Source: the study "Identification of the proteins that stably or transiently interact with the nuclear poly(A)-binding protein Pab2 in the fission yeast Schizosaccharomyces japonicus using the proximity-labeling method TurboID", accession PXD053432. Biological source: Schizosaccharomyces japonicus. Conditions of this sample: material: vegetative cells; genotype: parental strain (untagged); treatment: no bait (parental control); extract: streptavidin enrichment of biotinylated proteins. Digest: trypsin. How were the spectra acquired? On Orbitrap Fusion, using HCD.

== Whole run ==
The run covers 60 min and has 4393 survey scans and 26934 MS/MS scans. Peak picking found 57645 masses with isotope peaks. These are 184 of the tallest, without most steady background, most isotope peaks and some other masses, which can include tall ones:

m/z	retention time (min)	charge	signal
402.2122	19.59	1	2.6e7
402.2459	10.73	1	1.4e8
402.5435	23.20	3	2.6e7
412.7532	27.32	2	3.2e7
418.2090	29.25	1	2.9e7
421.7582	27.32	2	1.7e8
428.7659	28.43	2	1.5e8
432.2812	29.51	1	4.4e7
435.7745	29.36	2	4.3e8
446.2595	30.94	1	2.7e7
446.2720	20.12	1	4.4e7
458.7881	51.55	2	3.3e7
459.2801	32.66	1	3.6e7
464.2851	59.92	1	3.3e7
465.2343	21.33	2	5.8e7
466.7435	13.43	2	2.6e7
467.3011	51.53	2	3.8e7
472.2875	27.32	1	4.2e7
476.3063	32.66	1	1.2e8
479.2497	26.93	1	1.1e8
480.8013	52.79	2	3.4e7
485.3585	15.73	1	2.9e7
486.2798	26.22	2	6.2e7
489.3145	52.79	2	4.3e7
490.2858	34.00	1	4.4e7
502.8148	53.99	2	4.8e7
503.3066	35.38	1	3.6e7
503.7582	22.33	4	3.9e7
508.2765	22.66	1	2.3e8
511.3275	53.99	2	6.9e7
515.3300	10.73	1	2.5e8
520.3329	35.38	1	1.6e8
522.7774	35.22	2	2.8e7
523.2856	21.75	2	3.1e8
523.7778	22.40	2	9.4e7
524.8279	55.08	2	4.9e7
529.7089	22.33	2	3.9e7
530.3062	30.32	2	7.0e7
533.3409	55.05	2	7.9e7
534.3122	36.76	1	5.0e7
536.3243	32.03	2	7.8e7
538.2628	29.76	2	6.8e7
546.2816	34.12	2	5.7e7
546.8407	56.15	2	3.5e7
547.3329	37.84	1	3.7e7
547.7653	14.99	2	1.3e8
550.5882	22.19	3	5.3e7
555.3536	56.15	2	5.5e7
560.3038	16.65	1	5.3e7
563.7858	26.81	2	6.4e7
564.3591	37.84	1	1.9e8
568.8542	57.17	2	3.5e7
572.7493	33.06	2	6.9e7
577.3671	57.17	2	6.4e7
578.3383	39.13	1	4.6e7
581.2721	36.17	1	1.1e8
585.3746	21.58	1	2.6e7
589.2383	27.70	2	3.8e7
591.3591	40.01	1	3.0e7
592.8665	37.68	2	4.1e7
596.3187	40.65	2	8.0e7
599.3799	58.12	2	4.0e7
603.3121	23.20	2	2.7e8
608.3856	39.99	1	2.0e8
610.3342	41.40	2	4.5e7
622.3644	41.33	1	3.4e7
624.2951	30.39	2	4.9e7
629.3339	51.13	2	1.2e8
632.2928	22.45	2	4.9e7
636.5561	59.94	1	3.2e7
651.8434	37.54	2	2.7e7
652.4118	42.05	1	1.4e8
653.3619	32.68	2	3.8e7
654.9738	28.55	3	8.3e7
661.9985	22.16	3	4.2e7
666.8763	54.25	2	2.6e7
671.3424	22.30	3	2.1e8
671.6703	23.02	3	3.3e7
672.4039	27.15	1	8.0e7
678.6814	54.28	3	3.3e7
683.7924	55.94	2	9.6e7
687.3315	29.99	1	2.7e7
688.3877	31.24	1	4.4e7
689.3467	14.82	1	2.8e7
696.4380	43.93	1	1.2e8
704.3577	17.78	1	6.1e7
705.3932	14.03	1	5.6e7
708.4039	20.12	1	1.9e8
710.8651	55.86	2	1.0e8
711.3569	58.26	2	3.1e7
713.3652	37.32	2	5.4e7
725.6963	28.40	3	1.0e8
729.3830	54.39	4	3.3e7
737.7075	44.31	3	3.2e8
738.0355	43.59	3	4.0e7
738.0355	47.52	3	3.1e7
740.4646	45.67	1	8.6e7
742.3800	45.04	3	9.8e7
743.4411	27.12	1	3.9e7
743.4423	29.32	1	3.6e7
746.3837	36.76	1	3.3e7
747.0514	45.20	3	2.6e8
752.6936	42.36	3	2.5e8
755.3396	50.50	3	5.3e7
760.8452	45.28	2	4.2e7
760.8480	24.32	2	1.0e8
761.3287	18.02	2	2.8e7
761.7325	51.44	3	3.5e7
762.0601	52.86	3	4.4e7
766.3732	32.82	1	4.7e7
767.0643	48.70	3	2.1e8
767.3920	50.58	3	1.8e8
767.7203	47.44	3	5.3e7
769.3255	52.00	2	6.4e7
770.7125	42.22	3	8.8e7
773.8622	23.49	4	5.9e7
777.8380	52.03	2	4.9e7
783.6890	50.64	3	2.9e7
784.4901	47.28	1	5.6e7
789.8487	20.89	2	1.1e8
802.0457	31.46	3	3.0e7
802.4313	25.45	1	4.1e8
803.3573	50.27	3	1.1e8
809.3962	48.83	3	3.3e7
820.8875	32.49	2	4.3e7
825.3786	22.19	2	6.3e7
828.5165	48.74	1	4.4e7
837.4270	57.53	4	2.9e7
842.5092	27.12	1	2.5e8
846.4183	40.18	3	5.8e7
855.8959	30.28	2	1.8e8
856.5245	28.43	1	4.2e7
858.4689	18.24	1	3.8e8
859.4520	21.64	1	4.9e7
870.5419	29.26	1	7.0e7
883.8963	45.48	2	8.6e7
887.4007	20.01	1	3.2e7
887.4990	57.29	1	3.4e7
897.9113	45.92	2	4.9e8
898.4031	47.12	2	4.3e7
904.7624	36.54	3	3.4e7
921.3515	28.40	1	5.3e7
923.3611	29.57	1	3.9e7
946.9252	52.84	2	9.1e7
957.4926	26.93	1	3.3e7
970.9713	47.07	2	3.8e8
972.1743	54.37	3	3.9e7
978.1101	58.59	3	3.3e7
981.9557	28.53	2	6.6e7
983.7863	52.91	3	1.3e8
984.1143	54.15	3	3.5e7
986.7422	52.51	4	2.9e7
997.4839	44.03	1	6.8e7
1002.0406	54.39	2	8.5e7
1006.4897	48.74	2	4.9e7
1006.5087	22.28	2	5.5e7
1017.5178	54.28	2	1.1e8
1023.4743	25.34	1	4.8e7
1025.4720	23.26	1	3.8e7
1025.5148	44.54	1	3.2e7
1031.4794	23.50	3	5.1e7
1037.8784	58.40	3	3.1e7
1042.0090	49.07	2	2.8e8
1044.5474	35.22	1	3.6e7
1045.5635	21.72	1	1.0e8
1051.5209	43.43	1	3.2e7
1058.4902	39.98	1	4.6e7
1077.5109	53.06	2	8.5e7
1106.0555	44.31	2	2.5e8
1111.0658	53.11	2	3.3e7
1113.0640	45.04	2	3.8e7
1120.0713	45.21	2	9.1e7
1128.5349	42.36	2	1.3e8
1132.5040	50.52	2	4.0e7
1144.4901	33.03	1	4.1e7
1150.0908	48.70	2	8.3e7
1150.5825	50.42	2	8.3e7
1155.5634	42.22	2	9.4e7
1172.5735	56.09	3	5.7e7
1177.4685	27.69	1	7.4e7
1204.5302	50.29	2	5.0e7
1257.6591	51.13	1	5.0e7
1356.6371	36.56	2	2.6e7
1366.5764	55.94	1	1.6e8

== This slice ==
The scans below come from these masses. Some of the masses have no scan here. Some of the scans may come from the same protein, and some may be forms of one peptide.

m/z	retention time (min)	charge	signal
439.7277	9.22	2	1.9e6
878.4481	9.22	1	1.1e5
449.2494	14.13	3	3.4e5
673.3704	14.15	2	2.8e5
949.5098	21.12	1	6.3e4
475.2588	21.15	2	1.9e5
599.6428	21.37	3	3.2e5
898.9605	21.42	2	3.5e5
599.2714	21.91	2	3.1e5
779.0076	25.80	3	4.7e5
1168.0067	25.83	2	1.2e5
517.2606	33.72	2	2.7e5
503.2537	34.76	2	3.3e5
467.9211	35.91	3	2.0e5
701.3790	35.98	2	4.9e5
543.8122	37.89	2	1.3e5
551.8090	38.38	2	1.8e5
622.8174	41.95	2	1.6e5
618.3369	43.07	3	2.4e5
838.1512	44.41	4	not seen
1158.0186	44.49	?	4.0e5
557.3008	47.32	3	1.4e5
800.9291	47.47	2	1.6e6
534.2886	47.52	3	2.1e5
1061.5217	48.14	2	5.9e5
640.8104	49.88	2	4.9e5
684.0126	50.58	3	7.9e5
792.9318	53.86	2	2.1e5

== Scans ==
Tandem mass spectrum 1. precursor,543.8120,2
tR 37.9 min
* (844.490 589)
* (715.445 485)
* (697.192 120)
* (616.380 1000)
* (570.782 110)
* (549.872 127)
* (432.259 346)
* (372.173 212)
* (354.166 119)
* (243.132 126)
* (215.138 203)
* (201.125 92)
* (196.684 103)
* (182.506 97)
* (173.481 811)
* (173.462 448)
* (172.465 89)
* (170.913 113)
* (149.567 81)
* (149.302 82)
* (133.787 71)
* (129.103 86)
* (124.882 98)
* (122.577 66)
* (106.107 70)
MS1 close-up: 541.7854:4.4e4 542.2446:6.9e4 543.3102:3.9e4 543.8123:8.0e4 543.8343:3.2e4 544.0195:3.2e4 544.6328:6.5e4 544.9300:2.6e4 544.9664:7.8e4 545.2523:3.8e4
Candidate peptides:
* ELEVAISAVR (confidence 90%)
Assigned peaks: int(IS) (201.125) | a2 (215.138) | b2 (243.132) | b3-H2O (354.166) | b3 (372.173) | y4 (432.259) | y6 (616.380) | y7 (715.445) | y8 (844.490)

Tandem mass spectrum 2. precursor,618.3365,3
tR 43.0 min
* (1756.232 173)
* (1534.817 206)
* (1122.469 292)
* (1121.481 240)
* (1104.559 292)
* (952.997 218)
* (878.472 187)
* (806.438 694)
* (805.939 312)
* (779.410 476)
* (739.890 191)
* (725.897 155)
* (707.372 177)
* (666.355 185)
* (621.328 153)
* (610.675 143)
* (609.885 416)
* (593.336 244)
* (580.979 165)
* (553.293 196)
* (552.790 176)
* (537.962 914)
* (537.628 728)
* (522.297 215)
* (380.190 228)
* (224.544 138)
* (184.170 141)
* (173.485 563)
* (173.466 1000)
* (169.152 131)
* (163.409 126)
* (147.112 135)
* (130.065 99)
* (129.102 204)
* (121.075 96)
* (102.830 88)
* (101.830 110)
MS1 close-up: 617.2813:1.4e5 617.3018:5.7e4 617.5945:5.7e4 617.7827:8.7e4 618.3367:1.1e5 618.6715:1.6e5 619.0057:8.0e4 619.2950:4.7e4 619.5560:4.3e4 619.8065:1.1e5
Candidate peptides:
* LEHLQKPEVWAFVEK (confidence 99%)
Assigned peaks: y1-H2O (129.102) | y1 (147.112) | b3 (380.190) | y4 (522.297) | y13 3+ (537.628) | y13 3+ 13C (537.962) | y9 2+ (552.790) | y9 2+ 13C (553.293) | y5 (593.336) | b5 (621.328) | b11 2+ (666.355) | b12 2+ (739.890) | y6 (779.410) | y13 2+ (805.939) | y7 (878.472) | y9 (1104.559)

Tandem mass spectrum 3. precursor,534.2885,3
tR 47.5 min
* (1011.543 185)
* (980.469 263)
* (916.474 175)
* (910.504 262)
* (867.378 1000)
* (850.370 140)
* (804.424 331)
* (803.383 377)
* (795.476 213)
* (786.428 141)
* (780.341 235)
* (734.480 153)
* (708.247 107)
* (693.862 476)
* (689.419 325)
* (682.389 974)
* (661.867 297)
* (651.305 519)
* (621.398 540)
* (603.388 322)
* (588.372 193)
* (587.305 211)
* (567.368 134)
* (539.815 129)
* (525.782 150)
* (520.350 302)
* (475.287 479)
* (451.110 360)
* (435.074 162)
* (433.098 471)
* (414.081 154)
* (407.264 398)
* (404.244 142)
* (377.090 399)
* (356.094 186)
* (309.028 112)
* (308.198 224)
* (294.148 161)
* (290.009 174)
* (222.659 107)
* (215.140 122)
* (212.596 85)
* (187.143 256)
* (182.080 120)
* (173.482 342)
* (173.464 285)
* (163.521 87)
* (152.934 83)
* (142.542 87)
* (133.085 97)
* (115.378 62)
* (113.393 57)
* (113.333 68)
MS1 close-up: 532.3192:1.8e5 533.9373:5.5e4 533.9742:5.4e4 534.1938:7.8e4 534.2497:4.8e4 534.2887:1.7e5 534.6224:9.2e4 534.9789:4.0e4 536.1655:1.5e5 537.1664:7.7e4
Candidate peptides:
* LTPPLVISEEDLM[Oxidation]K (confidence 90%)
Assigned peaks: a2 (187.143) | b2 (215.140) | y2 (294.148) | int(PPL) (308.198) | int(PPLV) (407.264) | int(PPLVI) (520.350) | y5-CH4SO (587.305) | b6-H2O (603.388) | b6 (621.398) | y5 (651.305) | y12-CH4SO 2+ (661.867) | y12 2+ (693.862) | b7 (734.480) | y6 (780.341) | y7-CH4SO (803.383) | y7 (867.378) | y8 (980.469)

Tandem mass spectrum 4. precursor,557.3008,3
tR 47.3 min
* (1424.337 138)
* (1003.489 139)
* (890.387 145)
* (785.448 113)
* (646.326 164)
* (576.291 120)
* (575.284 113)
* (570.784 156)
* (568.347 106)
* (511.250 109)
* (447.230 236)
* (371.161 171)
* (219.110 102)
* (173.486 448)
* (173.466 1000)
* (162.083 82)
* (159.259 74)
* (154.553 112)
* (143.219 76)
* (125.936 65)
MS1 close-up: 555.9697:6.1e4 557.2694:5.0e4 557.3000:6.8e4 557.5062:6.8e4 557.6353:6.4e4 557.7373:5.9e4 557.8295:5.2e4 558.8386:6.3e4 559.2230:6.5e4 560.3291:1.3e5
Candidate peptides:
* GLLNAVVIDEAQTNGR (confidence 90%)
Assigned peaks: y4 (447.230) | b6 (568.347) | y5 (575.284) | y6 (646.326) | y8 (890.387) | y9 (1003.489)

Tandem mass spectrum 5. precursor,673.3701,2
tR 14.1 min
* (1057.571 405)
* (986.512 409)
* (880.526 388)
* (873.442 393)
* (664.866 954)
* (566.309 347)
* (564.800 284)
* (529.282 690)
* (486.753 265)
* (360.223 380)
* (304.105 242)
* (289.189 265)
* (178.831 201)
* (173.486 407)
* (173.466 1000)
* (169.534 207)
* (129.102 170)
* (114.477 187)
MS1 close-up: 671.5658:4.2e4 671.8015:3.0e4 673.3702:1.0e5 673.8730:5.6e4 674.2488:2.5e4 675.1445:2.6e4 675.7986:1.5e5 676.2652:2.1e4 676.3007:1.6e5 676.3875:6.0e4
Candidate peptides:
* TLNHNHGVIAAAK (confidence 90%)
Assigned peaks: y1-H2O (129.102) | y3 (289.189) | y4 (360.223) | b10 2+ (529.282) | b11 2+ (564.800) | y11 2+ (566.309) | parent-NH3 2+ (664.866) | b8 (873.442) | b9 (986.512) | b10 (1057.571)

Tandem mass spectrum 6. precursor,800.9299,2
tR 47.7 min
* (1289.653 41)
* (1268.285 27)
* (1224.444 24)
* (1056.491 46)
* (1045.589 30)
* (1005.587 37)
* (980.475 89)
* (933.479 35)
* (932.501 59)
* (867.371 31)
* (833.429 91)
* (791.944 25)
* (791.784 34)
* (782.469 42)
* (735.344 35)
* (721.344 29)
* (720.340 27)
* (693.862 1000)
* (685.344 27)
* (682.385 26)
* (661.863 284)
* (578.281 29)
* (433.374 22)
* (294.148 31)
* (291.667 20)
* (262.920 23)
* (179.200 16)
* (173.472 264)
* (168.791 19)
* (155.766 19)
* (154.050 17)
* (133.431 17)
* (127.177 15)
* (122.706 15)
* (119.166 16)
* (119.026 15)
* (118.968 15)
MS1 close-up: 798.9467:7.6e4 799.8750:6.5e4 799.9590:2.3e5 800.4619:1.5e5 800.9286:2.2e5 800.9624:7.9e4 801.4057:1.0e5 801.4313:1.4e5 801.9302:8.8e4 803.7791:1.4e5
The same neutral mass as scan 3, at another charge and at about the same time. The peaks in common include scan 3's y2, y7, y8 and y12 2+.
Candidate peptides:
* LTPPLVISEEDLM[Oxidation]K (confidence 90%)
Assigned peaks: y2 (294.148) | y12-CH4SO 2+ (661.863) | y12-NH3 2+ (685.344) | y12 2+ (693.862) | y7 (867.371) | y8 (980.475) | y11 (1289.653)

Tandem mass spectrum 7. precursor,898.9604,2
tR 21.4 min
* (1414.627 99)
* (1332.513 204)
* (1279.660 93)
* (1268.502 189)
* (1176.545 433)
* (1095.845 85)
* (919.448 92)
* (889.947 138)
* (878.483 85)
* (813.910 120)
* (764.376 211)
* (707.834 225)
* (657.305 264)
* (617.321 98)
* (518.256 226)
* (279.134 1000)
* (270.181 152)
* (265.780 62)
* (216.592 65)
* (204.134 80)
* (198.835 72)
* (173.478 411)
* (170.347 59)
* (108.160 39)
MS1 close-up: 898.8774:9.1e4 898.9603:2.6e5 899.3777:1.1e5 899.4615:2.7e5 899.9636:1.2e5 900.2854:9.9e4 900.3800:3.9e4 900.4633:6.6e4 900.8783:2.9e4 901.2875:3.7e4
Candidate peptides:
* AVVITHGAESTNVAQDGK (confidence 99%)
Assigned peaks: y2 (204.134) | b3 (270.181) | y5 (518.256) | y6 (617.321) | y13 2+ (657.305) | y14 2+ (707.834) | y15 2+ (764.376) | y16 2+ (813.910) | b9 (878.483) | parent-H2O 2+ (889.947) | y9 (919.448) | y12 (1176.545) | b13 (1279.660)

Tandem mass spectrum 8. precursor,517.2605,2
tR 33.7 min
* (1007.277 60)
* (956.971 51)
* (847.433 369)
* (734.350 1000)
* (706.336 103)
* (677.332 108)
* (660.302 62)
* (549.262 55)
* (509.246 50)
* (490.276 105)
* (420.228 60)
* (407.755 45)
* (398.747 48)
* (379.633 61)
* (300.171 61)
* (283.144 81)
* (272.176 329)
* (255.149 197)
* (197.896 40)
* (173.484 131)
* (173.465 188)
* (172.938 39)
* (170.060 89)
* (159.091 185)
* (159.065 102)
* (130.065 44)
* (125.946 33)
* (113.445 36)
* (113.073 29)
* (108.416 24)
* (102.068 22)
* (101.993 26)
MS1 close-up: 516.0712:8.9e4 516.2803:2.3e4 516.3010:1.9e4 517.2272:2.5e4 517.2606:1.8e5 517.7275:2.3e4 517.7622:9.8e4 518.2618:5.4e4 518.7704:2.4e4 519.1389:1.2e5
Candidate peptides:
* WLGQEC[Carbamidomethyl]IK (confidence 99%)
Assigned peaks: imm. W (159.091) | a2 (272.176) | b2 (300.171) | y3 (420.228) | y5-NH3 (660.302) | y5 (677.332) | y6 (734.350) | y7 (847.433)

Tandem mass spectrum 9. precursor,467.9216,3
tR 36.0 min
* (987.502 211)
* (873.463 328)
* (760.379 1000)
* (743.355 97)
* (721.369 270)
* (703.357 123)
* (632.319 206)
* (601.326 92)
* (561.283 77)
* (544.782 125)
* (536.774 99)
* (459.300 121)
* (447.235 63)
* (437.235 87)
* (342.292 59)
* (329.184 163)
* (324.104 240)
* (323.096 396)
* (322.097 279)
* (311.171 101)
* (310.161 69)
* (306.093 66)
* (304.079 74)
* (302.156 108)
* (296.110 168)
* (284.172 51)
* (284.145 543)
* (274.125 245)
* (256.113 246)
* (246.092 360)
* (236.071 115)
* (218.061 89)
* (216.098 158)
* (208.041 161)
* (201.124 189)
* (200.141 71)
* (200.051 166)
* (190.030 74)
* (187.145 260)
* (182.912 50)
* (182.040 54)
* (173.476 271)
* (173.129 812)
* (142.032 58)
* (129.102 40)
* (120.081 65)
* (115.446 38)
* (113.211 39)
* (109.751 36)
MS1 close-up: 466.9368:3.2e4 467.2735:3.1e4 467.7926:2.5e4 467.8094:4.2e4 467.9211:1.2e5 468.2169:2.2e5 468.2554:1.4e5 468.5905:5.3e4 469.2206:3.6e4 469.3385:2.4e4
Candidate peptides:
* SLITNLGAANHYK (confidence 99%)
Assigned peaks: y1-H2O (129.102) | a2 (173.129) | b2 (201.124) | int(ITN-H2O) (311.171) | int(ITN) (329.184) | y8 2+ (437.235) | y3 (447.235) | y10 2+ (544.782) | y4 (561.283) | y11 2+ (601.326) | y5 (632.319) | y6 (703.357) | y7-NH3 (743.355) | y7 (760.379) | y8 (873.463) | y9 (987.502)

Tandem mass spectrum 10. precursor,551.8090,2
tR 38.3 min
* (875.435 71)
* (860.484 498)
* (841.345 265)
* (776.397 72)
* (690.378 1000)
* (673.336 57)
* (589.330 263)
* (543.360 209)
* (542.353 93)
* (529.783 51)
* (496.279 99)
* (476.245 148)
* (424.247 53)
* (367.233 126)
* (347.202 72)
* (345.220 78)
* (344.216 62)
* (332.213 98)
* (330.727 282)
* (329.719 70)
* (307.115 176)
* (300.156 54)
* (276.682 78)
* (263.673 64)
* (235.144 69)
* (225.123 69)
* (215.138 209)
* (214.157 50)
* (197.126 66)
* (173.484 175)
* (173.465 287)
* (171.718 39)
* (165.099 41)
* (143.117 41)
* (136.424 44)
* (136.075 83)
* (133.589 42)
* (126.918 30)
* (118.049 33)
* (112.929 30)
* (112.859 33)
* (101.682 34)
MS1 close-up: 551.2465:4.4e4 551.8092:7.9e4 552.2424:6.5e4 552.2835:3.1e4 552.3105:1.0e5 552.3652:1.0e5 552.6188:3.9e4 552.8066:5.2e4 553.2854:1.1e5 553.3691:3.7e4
Candidate peptides:
* ELGITLEATR (confidence 99%)
Assigned peaks: a2 (215.138) | b2-H2O (225.123) | b3 (300.156) | y3 (347.202) | y4 (476.245) | b5-H2O (496.279) | y5 (589.330) | y6 (690.378) | y8 (860.484)

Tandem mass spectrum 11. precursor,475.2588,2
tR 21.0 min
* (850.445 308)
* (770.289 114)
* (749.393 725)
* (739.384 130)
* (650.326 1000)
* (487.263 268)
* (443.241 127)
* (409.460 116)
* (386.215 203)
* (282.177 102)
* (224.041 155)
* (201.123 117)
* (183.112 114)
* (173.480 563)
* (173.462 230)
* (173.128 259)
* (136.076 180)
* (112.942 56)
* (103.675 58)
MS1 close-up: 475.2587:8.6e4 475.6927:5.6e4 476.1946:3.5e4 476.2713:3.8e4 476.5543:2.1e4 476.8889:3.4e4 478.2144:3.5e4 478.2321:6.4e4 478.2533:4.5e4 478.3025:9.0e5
Candidate peptides:
* VTVYTPNR (confidence 99%)
Assigned peaks: imm. Y (136.076) | a2 (173.128) | b2-H2O (183.112) | b2 (201.123) | y3 (386.215) | y4 (487.263) | y5 (650.326) | y6 (749.393) | y7 (850.445)

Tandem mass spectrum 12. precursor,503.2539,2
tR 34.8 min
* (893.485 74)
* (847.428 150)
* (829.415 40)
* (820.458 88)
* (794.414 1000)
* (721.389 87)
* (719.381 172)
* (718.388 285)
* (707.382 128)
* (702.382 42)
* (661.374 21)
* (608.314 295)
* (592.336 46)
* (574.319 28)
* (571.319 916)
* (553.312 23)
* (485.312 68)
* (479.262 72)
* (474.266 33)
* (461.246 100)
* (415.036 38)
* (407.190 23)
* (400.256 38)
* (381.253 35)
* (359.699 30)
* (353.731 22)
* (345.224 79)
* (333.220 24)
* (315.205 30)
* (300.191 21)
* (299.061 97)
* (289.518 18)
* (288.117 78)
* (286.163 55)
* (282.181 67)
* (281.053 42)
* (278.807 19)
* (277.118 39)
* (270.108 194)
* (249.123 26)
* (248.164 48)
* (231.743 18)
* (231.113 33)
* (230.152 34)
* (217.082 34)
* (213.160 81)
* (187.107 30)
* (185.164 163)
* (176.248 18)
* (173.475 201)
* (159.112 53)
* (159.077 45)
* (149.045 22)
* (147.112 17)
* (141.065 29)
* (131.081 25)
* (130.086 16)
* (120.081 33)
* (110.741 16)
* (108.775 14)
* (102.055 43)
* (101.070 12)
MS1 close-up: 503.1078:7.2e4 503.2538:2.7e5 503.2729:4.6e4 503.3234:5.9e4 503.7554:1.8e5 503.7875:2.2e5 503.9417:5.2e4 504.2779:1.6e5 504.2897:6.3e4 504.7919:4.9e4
Candidate peptides:
* ASEFPELGR (confidence 99%)
Assigned peaks: imm. E (102.055) | imm. F (120.081) | a2 (131.081) | b2-H2O (141.065) | b2 (159.077) | b3-H2O (270.108) | y5 2+ (286.163) | b3 (288.117) | y3 (345.224) | y6 2+ (359.699) | y4 (474.266) | y5-H2O (553.312) | y5 (571.319) | y6 (718.388) | y7-H2O (829.415) | y7 (847.428)

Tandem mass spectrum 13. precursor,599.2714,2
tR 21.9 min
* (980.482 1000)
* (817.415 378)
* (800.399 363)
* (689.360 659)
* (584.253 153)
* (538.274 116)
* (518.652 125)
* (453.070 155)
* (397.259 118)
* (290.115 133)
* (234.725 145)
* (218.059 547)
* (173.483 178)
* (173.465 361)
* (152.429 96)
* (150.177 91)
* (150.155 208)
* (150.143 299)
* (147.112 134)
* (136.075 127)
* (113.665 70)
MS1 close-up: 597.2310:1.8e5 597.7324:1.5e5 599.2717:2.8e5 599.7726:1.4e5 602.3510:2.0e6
Candidate peptides:
* GC[Carbamidomethyl]YQYELHK (confidence 99%)
Assigned peaks: imm. Y (136.075) | y1 (147.112) | b2 (218.059) | y3 (397.259) | y5 (689.360) | y6-NH3 (800.399) | y6 (817.415) | y7 (980.482)

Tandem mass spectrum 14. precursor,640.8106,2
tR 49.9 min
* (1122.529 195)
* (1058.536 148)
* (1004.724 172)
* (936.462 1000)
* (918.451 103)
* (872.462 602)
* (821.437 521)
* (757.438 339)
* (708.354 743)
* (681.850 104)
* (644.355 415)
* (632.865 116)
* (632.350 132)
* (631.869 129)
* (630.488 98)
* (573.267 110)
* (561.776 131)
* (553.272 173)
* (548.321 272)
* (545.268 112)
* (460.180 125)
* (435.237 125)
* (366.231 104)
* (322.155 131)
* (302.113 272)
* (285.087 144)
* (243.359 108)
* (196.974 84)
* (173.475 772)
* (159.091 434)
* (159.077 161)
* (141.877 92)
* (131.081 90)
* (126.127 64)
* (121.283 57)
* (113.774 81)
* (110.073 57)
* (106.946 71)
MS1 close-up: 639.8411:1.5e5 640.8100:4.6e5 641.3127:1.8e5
Candidate peptides:
* SAWDLC[Carbamidomethyl]LIM[Oxidation]R (confidence 99%)
Assigned peaks: a2 (131.081) | b2 (159.077) | imm. W (159.091) | int(WD) (302.113) | y2 (322.155) | y3 (435.237) | b4 (460.180) | y4 (548.321) | y8-NH3 2+ (553.272) | y8 2+ (561.776) | b5 (573.267) | y5-CH4SO (644.355) | y5 (708.354) | y6-CH4SO (757.438) | y6 (821.437) | y7-CH4SO (872.462) | y7-H2O (918.451) | y7 (936.462) | y8 (1122.529)

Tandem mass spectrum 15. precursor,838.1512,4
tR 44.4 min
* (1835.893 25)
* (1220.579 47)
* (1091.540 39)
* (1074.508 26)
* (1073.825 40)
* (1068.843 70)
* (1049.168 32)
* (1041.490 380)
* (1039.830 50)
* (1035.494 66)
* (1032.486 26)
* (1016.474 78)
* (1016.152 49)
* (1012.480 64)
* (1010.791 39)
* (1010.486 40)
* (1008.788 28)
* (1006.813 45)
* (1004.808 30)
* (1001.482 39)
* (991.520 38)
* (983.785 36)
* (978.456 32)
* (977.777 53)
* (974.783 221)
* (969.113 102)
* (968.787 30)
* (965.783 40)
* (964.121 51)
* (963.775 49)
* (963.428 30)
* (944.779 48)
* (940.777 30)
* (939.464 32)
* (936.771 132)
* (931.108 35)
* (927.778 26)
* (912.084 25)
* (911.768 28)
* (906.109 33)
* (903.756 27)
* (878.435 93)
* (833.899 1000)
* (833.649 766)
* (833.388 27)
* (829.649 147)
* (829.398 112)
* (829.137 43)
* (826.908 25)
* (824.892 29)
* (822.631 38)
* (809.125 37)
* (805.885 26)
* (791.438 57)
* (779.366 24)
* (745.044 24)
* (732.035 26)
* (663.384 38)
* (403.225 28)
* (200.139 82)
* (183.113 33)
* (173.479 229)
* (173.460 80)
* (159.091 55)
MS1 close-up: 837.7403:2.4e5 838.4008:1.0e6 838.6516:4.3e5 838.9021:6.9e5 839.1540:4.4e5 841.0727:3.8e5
Candidate peptides: no reliable match

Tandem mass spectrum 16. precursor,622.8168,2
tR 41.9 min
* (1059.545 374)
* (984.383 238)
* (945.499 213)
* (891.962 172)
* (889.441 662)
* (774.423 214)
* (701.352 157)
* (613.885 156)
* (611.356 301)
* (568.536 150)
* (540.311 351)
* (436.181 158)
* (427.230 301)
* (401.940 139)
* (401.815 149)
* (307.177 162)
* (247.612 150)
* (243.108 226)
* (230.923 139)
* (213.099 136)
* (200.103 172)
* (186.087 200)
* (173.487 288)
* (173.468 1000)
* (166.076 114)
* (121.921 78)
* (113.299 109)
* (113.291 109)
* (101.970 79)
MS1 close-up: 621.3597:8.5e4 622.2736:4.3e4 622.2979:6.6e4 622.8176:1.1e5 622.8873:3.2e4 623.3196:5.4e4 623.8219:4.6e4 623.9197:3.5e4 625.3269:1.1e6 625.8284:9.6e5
Candidate peptides:
* GQGIDYAITLGH (confidence 99%)
Assigned peaks: b2 (186.087) | y2 (213.099) | b3 (243.108) | y4 (427.230) | y5 (540.311) | y6 (611.356) | y7 (774.423) | y8 (889.441) | y10 (1059.545)

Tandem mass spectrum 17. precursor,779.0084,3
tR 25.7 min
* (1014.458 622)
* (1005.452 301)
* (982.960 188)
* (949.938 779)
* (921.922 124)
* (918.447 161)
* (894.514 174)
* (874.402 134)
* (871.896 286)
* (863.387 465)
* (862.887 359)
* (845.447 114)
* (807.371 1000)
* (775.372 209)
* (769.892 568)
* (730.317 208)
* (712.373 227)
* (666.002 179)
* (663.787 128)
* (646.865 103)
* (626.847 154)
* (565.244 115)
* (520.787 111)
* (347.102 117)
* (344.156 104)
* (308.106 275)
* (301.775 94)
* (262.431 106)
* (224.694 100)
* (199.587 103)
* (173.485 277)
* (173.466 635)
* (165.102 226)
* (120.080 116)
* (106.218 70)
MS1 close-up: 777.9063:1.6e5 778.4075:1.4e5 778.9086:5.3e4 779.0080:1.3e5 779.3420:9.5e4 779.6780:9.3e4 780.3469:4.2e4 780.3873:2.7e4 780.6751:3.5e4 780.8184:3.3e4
Candidate peptides:
* FC[Carbamidomethyl]EGVEPGHSM[Oxidation]QDTQEQIAR (confidence 90%)
Assigned peaks: imm. F (120.080) | b2 (308.106) | int(C[Carbamidomethyl]EG) (347.102) | y14-CH4SO 2+ (775.372) | y14 2+ (807.371) | y7 (845.447) | y15-H2O 2+ (862.887) | y15-NH3 2+ (863.387) | y15 2+ (871.896) | y17 2+ (949.938) | y18-H2O 2+ (1005.452) | y18 2+ (1014.458)

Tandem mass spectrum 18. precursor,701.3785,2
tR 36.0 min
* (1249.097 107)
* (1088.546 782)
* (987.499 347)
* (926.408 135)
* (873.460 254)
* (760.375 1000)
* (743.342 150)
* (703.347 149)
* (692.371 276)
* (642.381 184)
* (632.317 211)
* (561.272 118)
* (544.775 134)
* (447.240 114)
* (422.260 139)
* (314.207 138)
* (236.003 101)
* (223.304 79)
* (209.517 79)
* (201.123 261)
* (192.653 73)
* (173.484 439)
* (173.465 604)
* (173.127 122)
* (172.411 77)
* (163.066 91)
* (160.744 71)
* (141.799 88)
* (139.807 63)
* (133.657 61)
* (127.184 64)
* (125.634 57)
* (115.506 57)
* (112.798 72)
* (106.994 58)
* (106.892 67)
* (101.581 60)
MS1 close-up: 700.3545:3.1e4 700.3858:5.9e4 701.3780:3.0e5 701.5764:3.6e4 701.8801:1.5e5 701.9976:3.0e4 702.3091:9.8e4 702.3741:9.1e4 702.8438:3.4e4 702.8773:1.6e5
Same neutral mass as scan 9, at another charge and at about the same time. The peaks in common include that scan's y3, y4, y5, y6, y7, y8, y9 and y10 2+.
Candidate peptides:
* SLITNLGAANHYK (confidence 99%)
Assigned peaks: a2 (173.127) | b2 (201.123) | b3 (314.207) | y3 (447.240) | y10 2+ (544.775) | y4 (561.272) | y5 (632.317) | b6 (642.381) | parent-H2O 2+ (692.371) | y6 (703.347) | y7-NH3 (743.342) | y7 (760.375) | y8 (873.460) | y9 (987.499) | y10 (1088.546)

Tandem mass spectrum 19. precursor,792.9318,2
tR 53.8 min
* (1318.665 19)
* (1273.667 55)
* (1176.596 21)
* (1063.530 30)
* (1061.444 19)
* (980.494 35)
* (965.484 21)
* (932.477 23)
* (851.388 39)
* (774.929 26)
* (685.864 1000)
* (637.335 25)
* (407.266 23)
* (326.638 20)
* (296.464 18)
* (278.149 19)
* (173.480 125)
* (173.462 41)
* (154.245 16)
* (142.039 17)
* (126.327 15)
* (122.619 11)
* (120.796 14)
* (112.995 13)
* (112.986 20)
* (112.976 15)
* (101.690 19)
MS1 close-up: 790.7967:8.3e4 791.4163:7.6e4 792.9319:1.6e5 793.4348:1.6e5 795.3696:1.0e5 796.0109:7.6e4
Compared with scan 3, this peptide measures about 15.99 Da lighter. Moved by the same mass, divided by the ion's charge: that scan's y2 to 278.149, y7 to 851.388, y12 2+ to 685.864.
Candidate peptides:
* LTPPLVISEEDLMK (confidence 90%)
Assigned peaks: y2 (278.149) | int(PPLV) (407.266) | y11 2+ (637.335) | y12 2+ (685.864) | y7 (851.388) | y9 (1063.530) | y11 (1273.667)

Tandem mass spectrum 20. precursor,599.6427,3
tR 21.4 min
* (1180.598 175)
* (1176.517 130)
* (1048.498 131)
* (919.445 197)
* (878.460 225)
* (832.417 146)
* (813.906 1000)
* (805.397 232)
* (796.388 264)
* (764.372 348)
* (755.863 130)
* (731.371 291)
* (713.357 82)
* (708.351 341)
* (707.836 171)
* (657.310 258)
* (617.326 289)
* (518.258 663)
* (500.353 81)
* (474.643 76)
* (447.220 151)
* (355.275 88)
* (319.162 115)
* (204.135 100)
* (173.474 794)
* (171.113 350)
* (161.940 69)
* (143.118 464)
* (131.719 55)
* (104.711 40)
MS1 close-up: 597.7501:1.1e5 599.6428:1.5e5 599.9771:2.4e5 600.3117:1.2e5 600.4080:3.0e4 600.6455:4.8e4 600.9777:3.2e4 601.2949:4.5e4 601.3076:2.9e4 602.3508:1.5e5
The same neutral mass as scan 7, in a different charge state and at about the same time. The peaks in common include that scan's y2, y5, y6, y9, y13 2+, y14 2+, y15 2+ and y16 2+.
Candidate peptides:
* AVVITHGAESTNVAQDGK (confidence 99%)
Assigned peaks: a2 (143.118) | b2 (171.113) | y2 (204.135) | y3 (319.162) | y4 (447.220) | y5 (518.258) | y6 (617.326) | y13 2+ (657.310) | y14 2+ (707.836) | y7-H2O (713.357) | y7 (731.371) | y15-NH3 2+ (755.863) | y15 2+ (764.372) | y16-NH3 2+ (805.397) | y16 2+ (813.906) | y8 (832.417) | y9 (919.445) | y10 (1048.498) | b12 (1180.598)

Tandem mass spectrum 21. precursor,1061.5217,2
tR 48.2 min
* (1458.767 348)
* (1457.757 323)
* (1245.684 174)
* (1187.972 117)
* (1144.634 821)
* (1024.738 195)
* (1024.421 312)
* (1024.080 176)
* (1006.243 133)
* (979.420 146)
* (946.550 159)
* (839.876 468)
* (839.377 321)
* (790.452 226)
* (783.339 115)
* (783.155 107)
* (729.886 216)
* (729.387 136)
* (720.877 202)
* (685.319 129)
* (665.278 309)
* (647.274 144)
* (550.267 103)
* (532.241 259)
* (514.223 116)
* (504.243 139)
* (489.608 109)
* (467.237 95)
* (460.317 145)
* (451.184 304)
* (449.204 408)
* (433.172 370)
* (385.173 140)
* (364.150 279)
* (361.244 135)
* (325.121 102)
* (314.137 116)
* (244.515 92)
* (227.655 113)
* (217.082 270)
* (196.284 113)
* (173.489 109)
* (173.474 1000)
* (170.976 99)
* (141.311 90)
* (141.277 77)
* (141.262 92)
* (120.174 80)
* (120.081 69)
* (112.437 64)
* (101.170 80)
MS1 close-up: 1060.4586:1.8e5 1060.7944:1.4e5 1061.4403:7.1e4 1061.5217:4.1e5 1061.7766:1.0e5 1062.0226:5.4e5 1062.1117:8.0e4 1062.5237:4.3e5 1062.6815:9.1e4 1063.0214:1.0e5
Candidate peptides:
* SEFSVDPDTPTGVC[Carbamidomethyl]AVVLTK (confidence 99%)
Assigned peaks: imm. F (120.081) | b2 (217.082) | int(PDT) (314.137) | y3 (361.244) | b3 (364.150) | b4-H2O (433.172) | int(FSVD) (449.204) | b4 (451.184) | y4 (460.317) | b5-H2O (532.241) | b6-H2O (647.274) | b6 (665.278) | y14-NH3 2+ (720.877) | y14 2+ (729.387) | y14 2+ 13C (729.886) | y7 (790.452) | y9 (946.550) | y11 (1144.634) | y12 (1245.684) | y14 (1457.757) | y14 13C (1458.767)

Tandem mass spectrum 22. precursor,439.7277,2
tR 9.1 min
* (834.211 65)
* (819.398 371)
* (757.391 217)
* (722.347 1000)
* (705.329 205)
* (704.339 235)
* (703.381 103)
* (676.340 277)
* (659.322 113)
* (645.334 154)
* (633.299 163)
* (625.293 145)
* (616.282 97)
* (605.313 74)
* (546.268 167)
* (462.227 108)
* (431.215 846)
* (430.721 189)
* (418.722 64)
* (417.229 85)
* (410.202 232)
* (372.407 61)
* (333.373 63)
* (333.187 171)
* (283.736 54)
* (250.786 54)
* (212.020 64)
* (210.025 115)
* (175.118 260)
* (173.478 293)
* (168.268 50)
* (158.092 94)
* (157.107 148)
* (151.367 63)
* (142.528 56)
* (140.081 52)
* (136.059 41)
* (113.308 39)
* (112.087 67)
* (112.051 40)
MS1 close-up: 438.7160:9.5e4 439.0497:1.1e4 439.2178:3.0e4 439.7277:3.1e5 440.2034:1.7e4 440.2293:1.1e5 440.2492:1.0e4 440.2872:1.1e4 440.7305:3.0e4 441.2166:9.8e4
Candidate peptides:
* RPYESAR (confidence 99%)
Assigned peaks: imm. R-NH3 (112.087) | y1-H2O (157.107) | y1-NH3 (158.092) | y1 (175.118) | y3 (333.187) | b3 (417.229) | parent-H2O 2+ (430.721) | parent-NH3 2+ (431.215) | y4 (462.227) | b4 (546.268) | b5-NH3 (616.282) | y5 (625.293) | b5 (633.299) | a6 (676.340) | b6 (704.339) | y6-NH3 (705.329) | y6 (722.347)

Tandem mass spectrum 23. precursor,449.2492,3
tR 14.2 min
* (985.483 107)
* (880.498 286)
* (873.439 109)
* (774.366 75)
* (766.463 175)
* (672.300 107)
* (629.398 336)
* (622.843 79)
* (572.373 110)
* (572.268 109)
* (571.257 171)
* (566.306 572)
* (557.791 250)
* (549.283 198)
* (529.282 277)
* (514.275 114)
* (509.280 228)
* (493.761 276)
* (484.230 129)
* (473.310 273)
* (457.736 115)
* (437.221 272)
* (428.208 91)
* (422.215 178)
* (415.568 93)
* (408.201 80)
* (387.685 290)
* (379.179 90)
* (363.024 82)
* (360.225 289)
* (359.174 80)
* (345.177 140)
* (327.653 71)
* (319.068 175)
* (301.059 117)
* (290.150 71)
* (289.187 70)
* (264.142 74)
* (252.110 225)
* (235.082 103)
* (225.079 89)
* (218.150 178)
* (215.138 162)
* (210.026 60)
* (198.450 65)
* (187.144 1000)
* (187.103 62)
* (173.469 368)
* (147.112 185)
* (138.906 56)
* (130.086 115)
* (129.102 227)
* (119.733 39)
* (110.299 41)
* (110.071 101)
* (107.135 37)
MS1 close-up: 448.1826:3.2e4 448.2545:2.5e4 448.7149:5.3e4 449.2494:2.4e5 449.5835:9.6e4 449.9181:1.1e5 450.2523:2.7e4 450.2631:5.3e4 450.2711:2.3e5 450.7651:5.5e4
The same neutral mass as scan 5, at another charge and at about the same time. Shared peaks include that scan's b8, b10 2+, y3, y4 and y11 2+.
Candidate peptides:
* TLNHNHGVIAAAK (confidence 99%)
Assigned peaks: imm. H (110.071) | y1-H2O (129.102) | y1-NH3 (130.086) | y1 (147.112) | a2 (187.144) | b2 (215.138) | y2 (218.150) | int(NH) (252.110) | y3 (289.187) | b6 2+ (359.174) | y4 (360.225) | b7-NH3 2+ (379.179) | b7 2+ (387.685) | int(NHGV) (408.201) | y12 3+ (415.568) | b8-H2O 2+ (428.208) | b8 2+ (437.221) | y5 (473.310) | b9 2+ (493.761) | y10 2+ (509.280) | b10 2+ (529.282) | y11-NH3 2+ (557.791) | y11 2+ (566.306) | y6 (572.373) | y12 2+ (622.843) | y7 (629.398) | y8 (766.463) | b7 (774.366) | b8 (873.439) | y9 (880.498)

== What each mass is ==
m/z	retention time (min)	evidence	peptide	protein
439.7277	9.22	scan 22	RPYESAR	rps9a
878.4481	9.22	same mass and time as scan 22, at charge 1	RPYESAR	rps9a
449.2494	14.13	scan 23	TLNHNHGVIAAAK	tol1
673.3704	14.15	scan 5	TLNHNHGVIAAAK	tol1
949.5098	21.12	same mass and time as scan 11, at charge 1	VTVYTPNR	ado1
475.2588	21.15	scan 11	VTVYTPNR	ado1
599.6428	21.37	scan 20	AVVITHGAESTNVAQDGK	ado1
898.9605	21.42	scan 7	AVVITHGAESTNVAQDGK	ado1
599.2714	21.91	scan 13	GC[Carbamidomethyl]YQYELHK	tol1
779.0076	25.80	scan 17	FC[Carbamidomethyl]EGVEPGHSM[Oxidation]QDTQEQIAR	tol1
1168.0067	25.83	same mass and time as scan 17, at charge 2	FC[Carbamidomethyl]EGVEPGHSM[Oxidation]QDTQEQIAR	tol1
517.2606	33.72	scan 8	WLGQEC[Carbamidomethyl]IK	ado1
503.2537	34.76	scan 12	ASEFPELGR	tol1
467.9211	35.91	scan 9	SLITNLGAANHYK	ado1
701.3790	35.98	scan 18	SLITNLGAANHYK	ado1
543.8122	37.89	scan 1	ELEVAISAVR	tol1
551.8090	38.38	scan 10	ELGITLEATR	tol1
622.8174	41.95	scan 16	GQGIDYAITLGH	ado1
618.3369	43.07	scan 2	LEHLQKPEVWAFVEK	ado1
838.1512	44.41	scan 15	unlabelled	-
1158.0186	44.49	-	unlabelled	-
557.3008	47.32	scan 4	GLLNAVVIDEAQTNGR	car2
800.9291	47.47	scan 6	LTPPLVISEEDLM[Oxidation]K	car2
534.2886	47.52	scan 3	LTPPLVISEEDLM[Oxidation]K	car2
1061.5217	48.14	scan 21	SEFSVDPDTPTGVC[Carbamidomethyl]AVVLTK	ado1
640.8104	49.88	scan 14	SAWDLC[Carbamidomethyl]LIM[Oxidation]R	car2
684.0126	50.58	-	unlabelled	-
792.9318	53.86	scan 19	LTPPLVISEEDLMK	car2

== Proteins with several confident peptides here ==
- Scans 1, 5, 10, 12, 13, 17 and 23: 6 peptides of 3'(2'),5'-bisphosphate nucleotidase (tol1, B6JYN5). These scans cover residues 6-15, 102-110, 197-205, 226-255 and 318-330 of its 352 residues.
- Scans 2, 7, 8, 9, 11, 16, 18, 20 and 21: 7 peptides of Adenosine kinase (ado1, B6JXE2). These scans cover residues 104-123, 129-156, 256-281 and 308-327 of its 343 residues.
- Scans 3, 4, 6, 14 and 19: 3 peptides of Ornithine aminotransferase (car2, B6JVS7). These scans cover residues 355-380 and 396-409 of its 435 residues.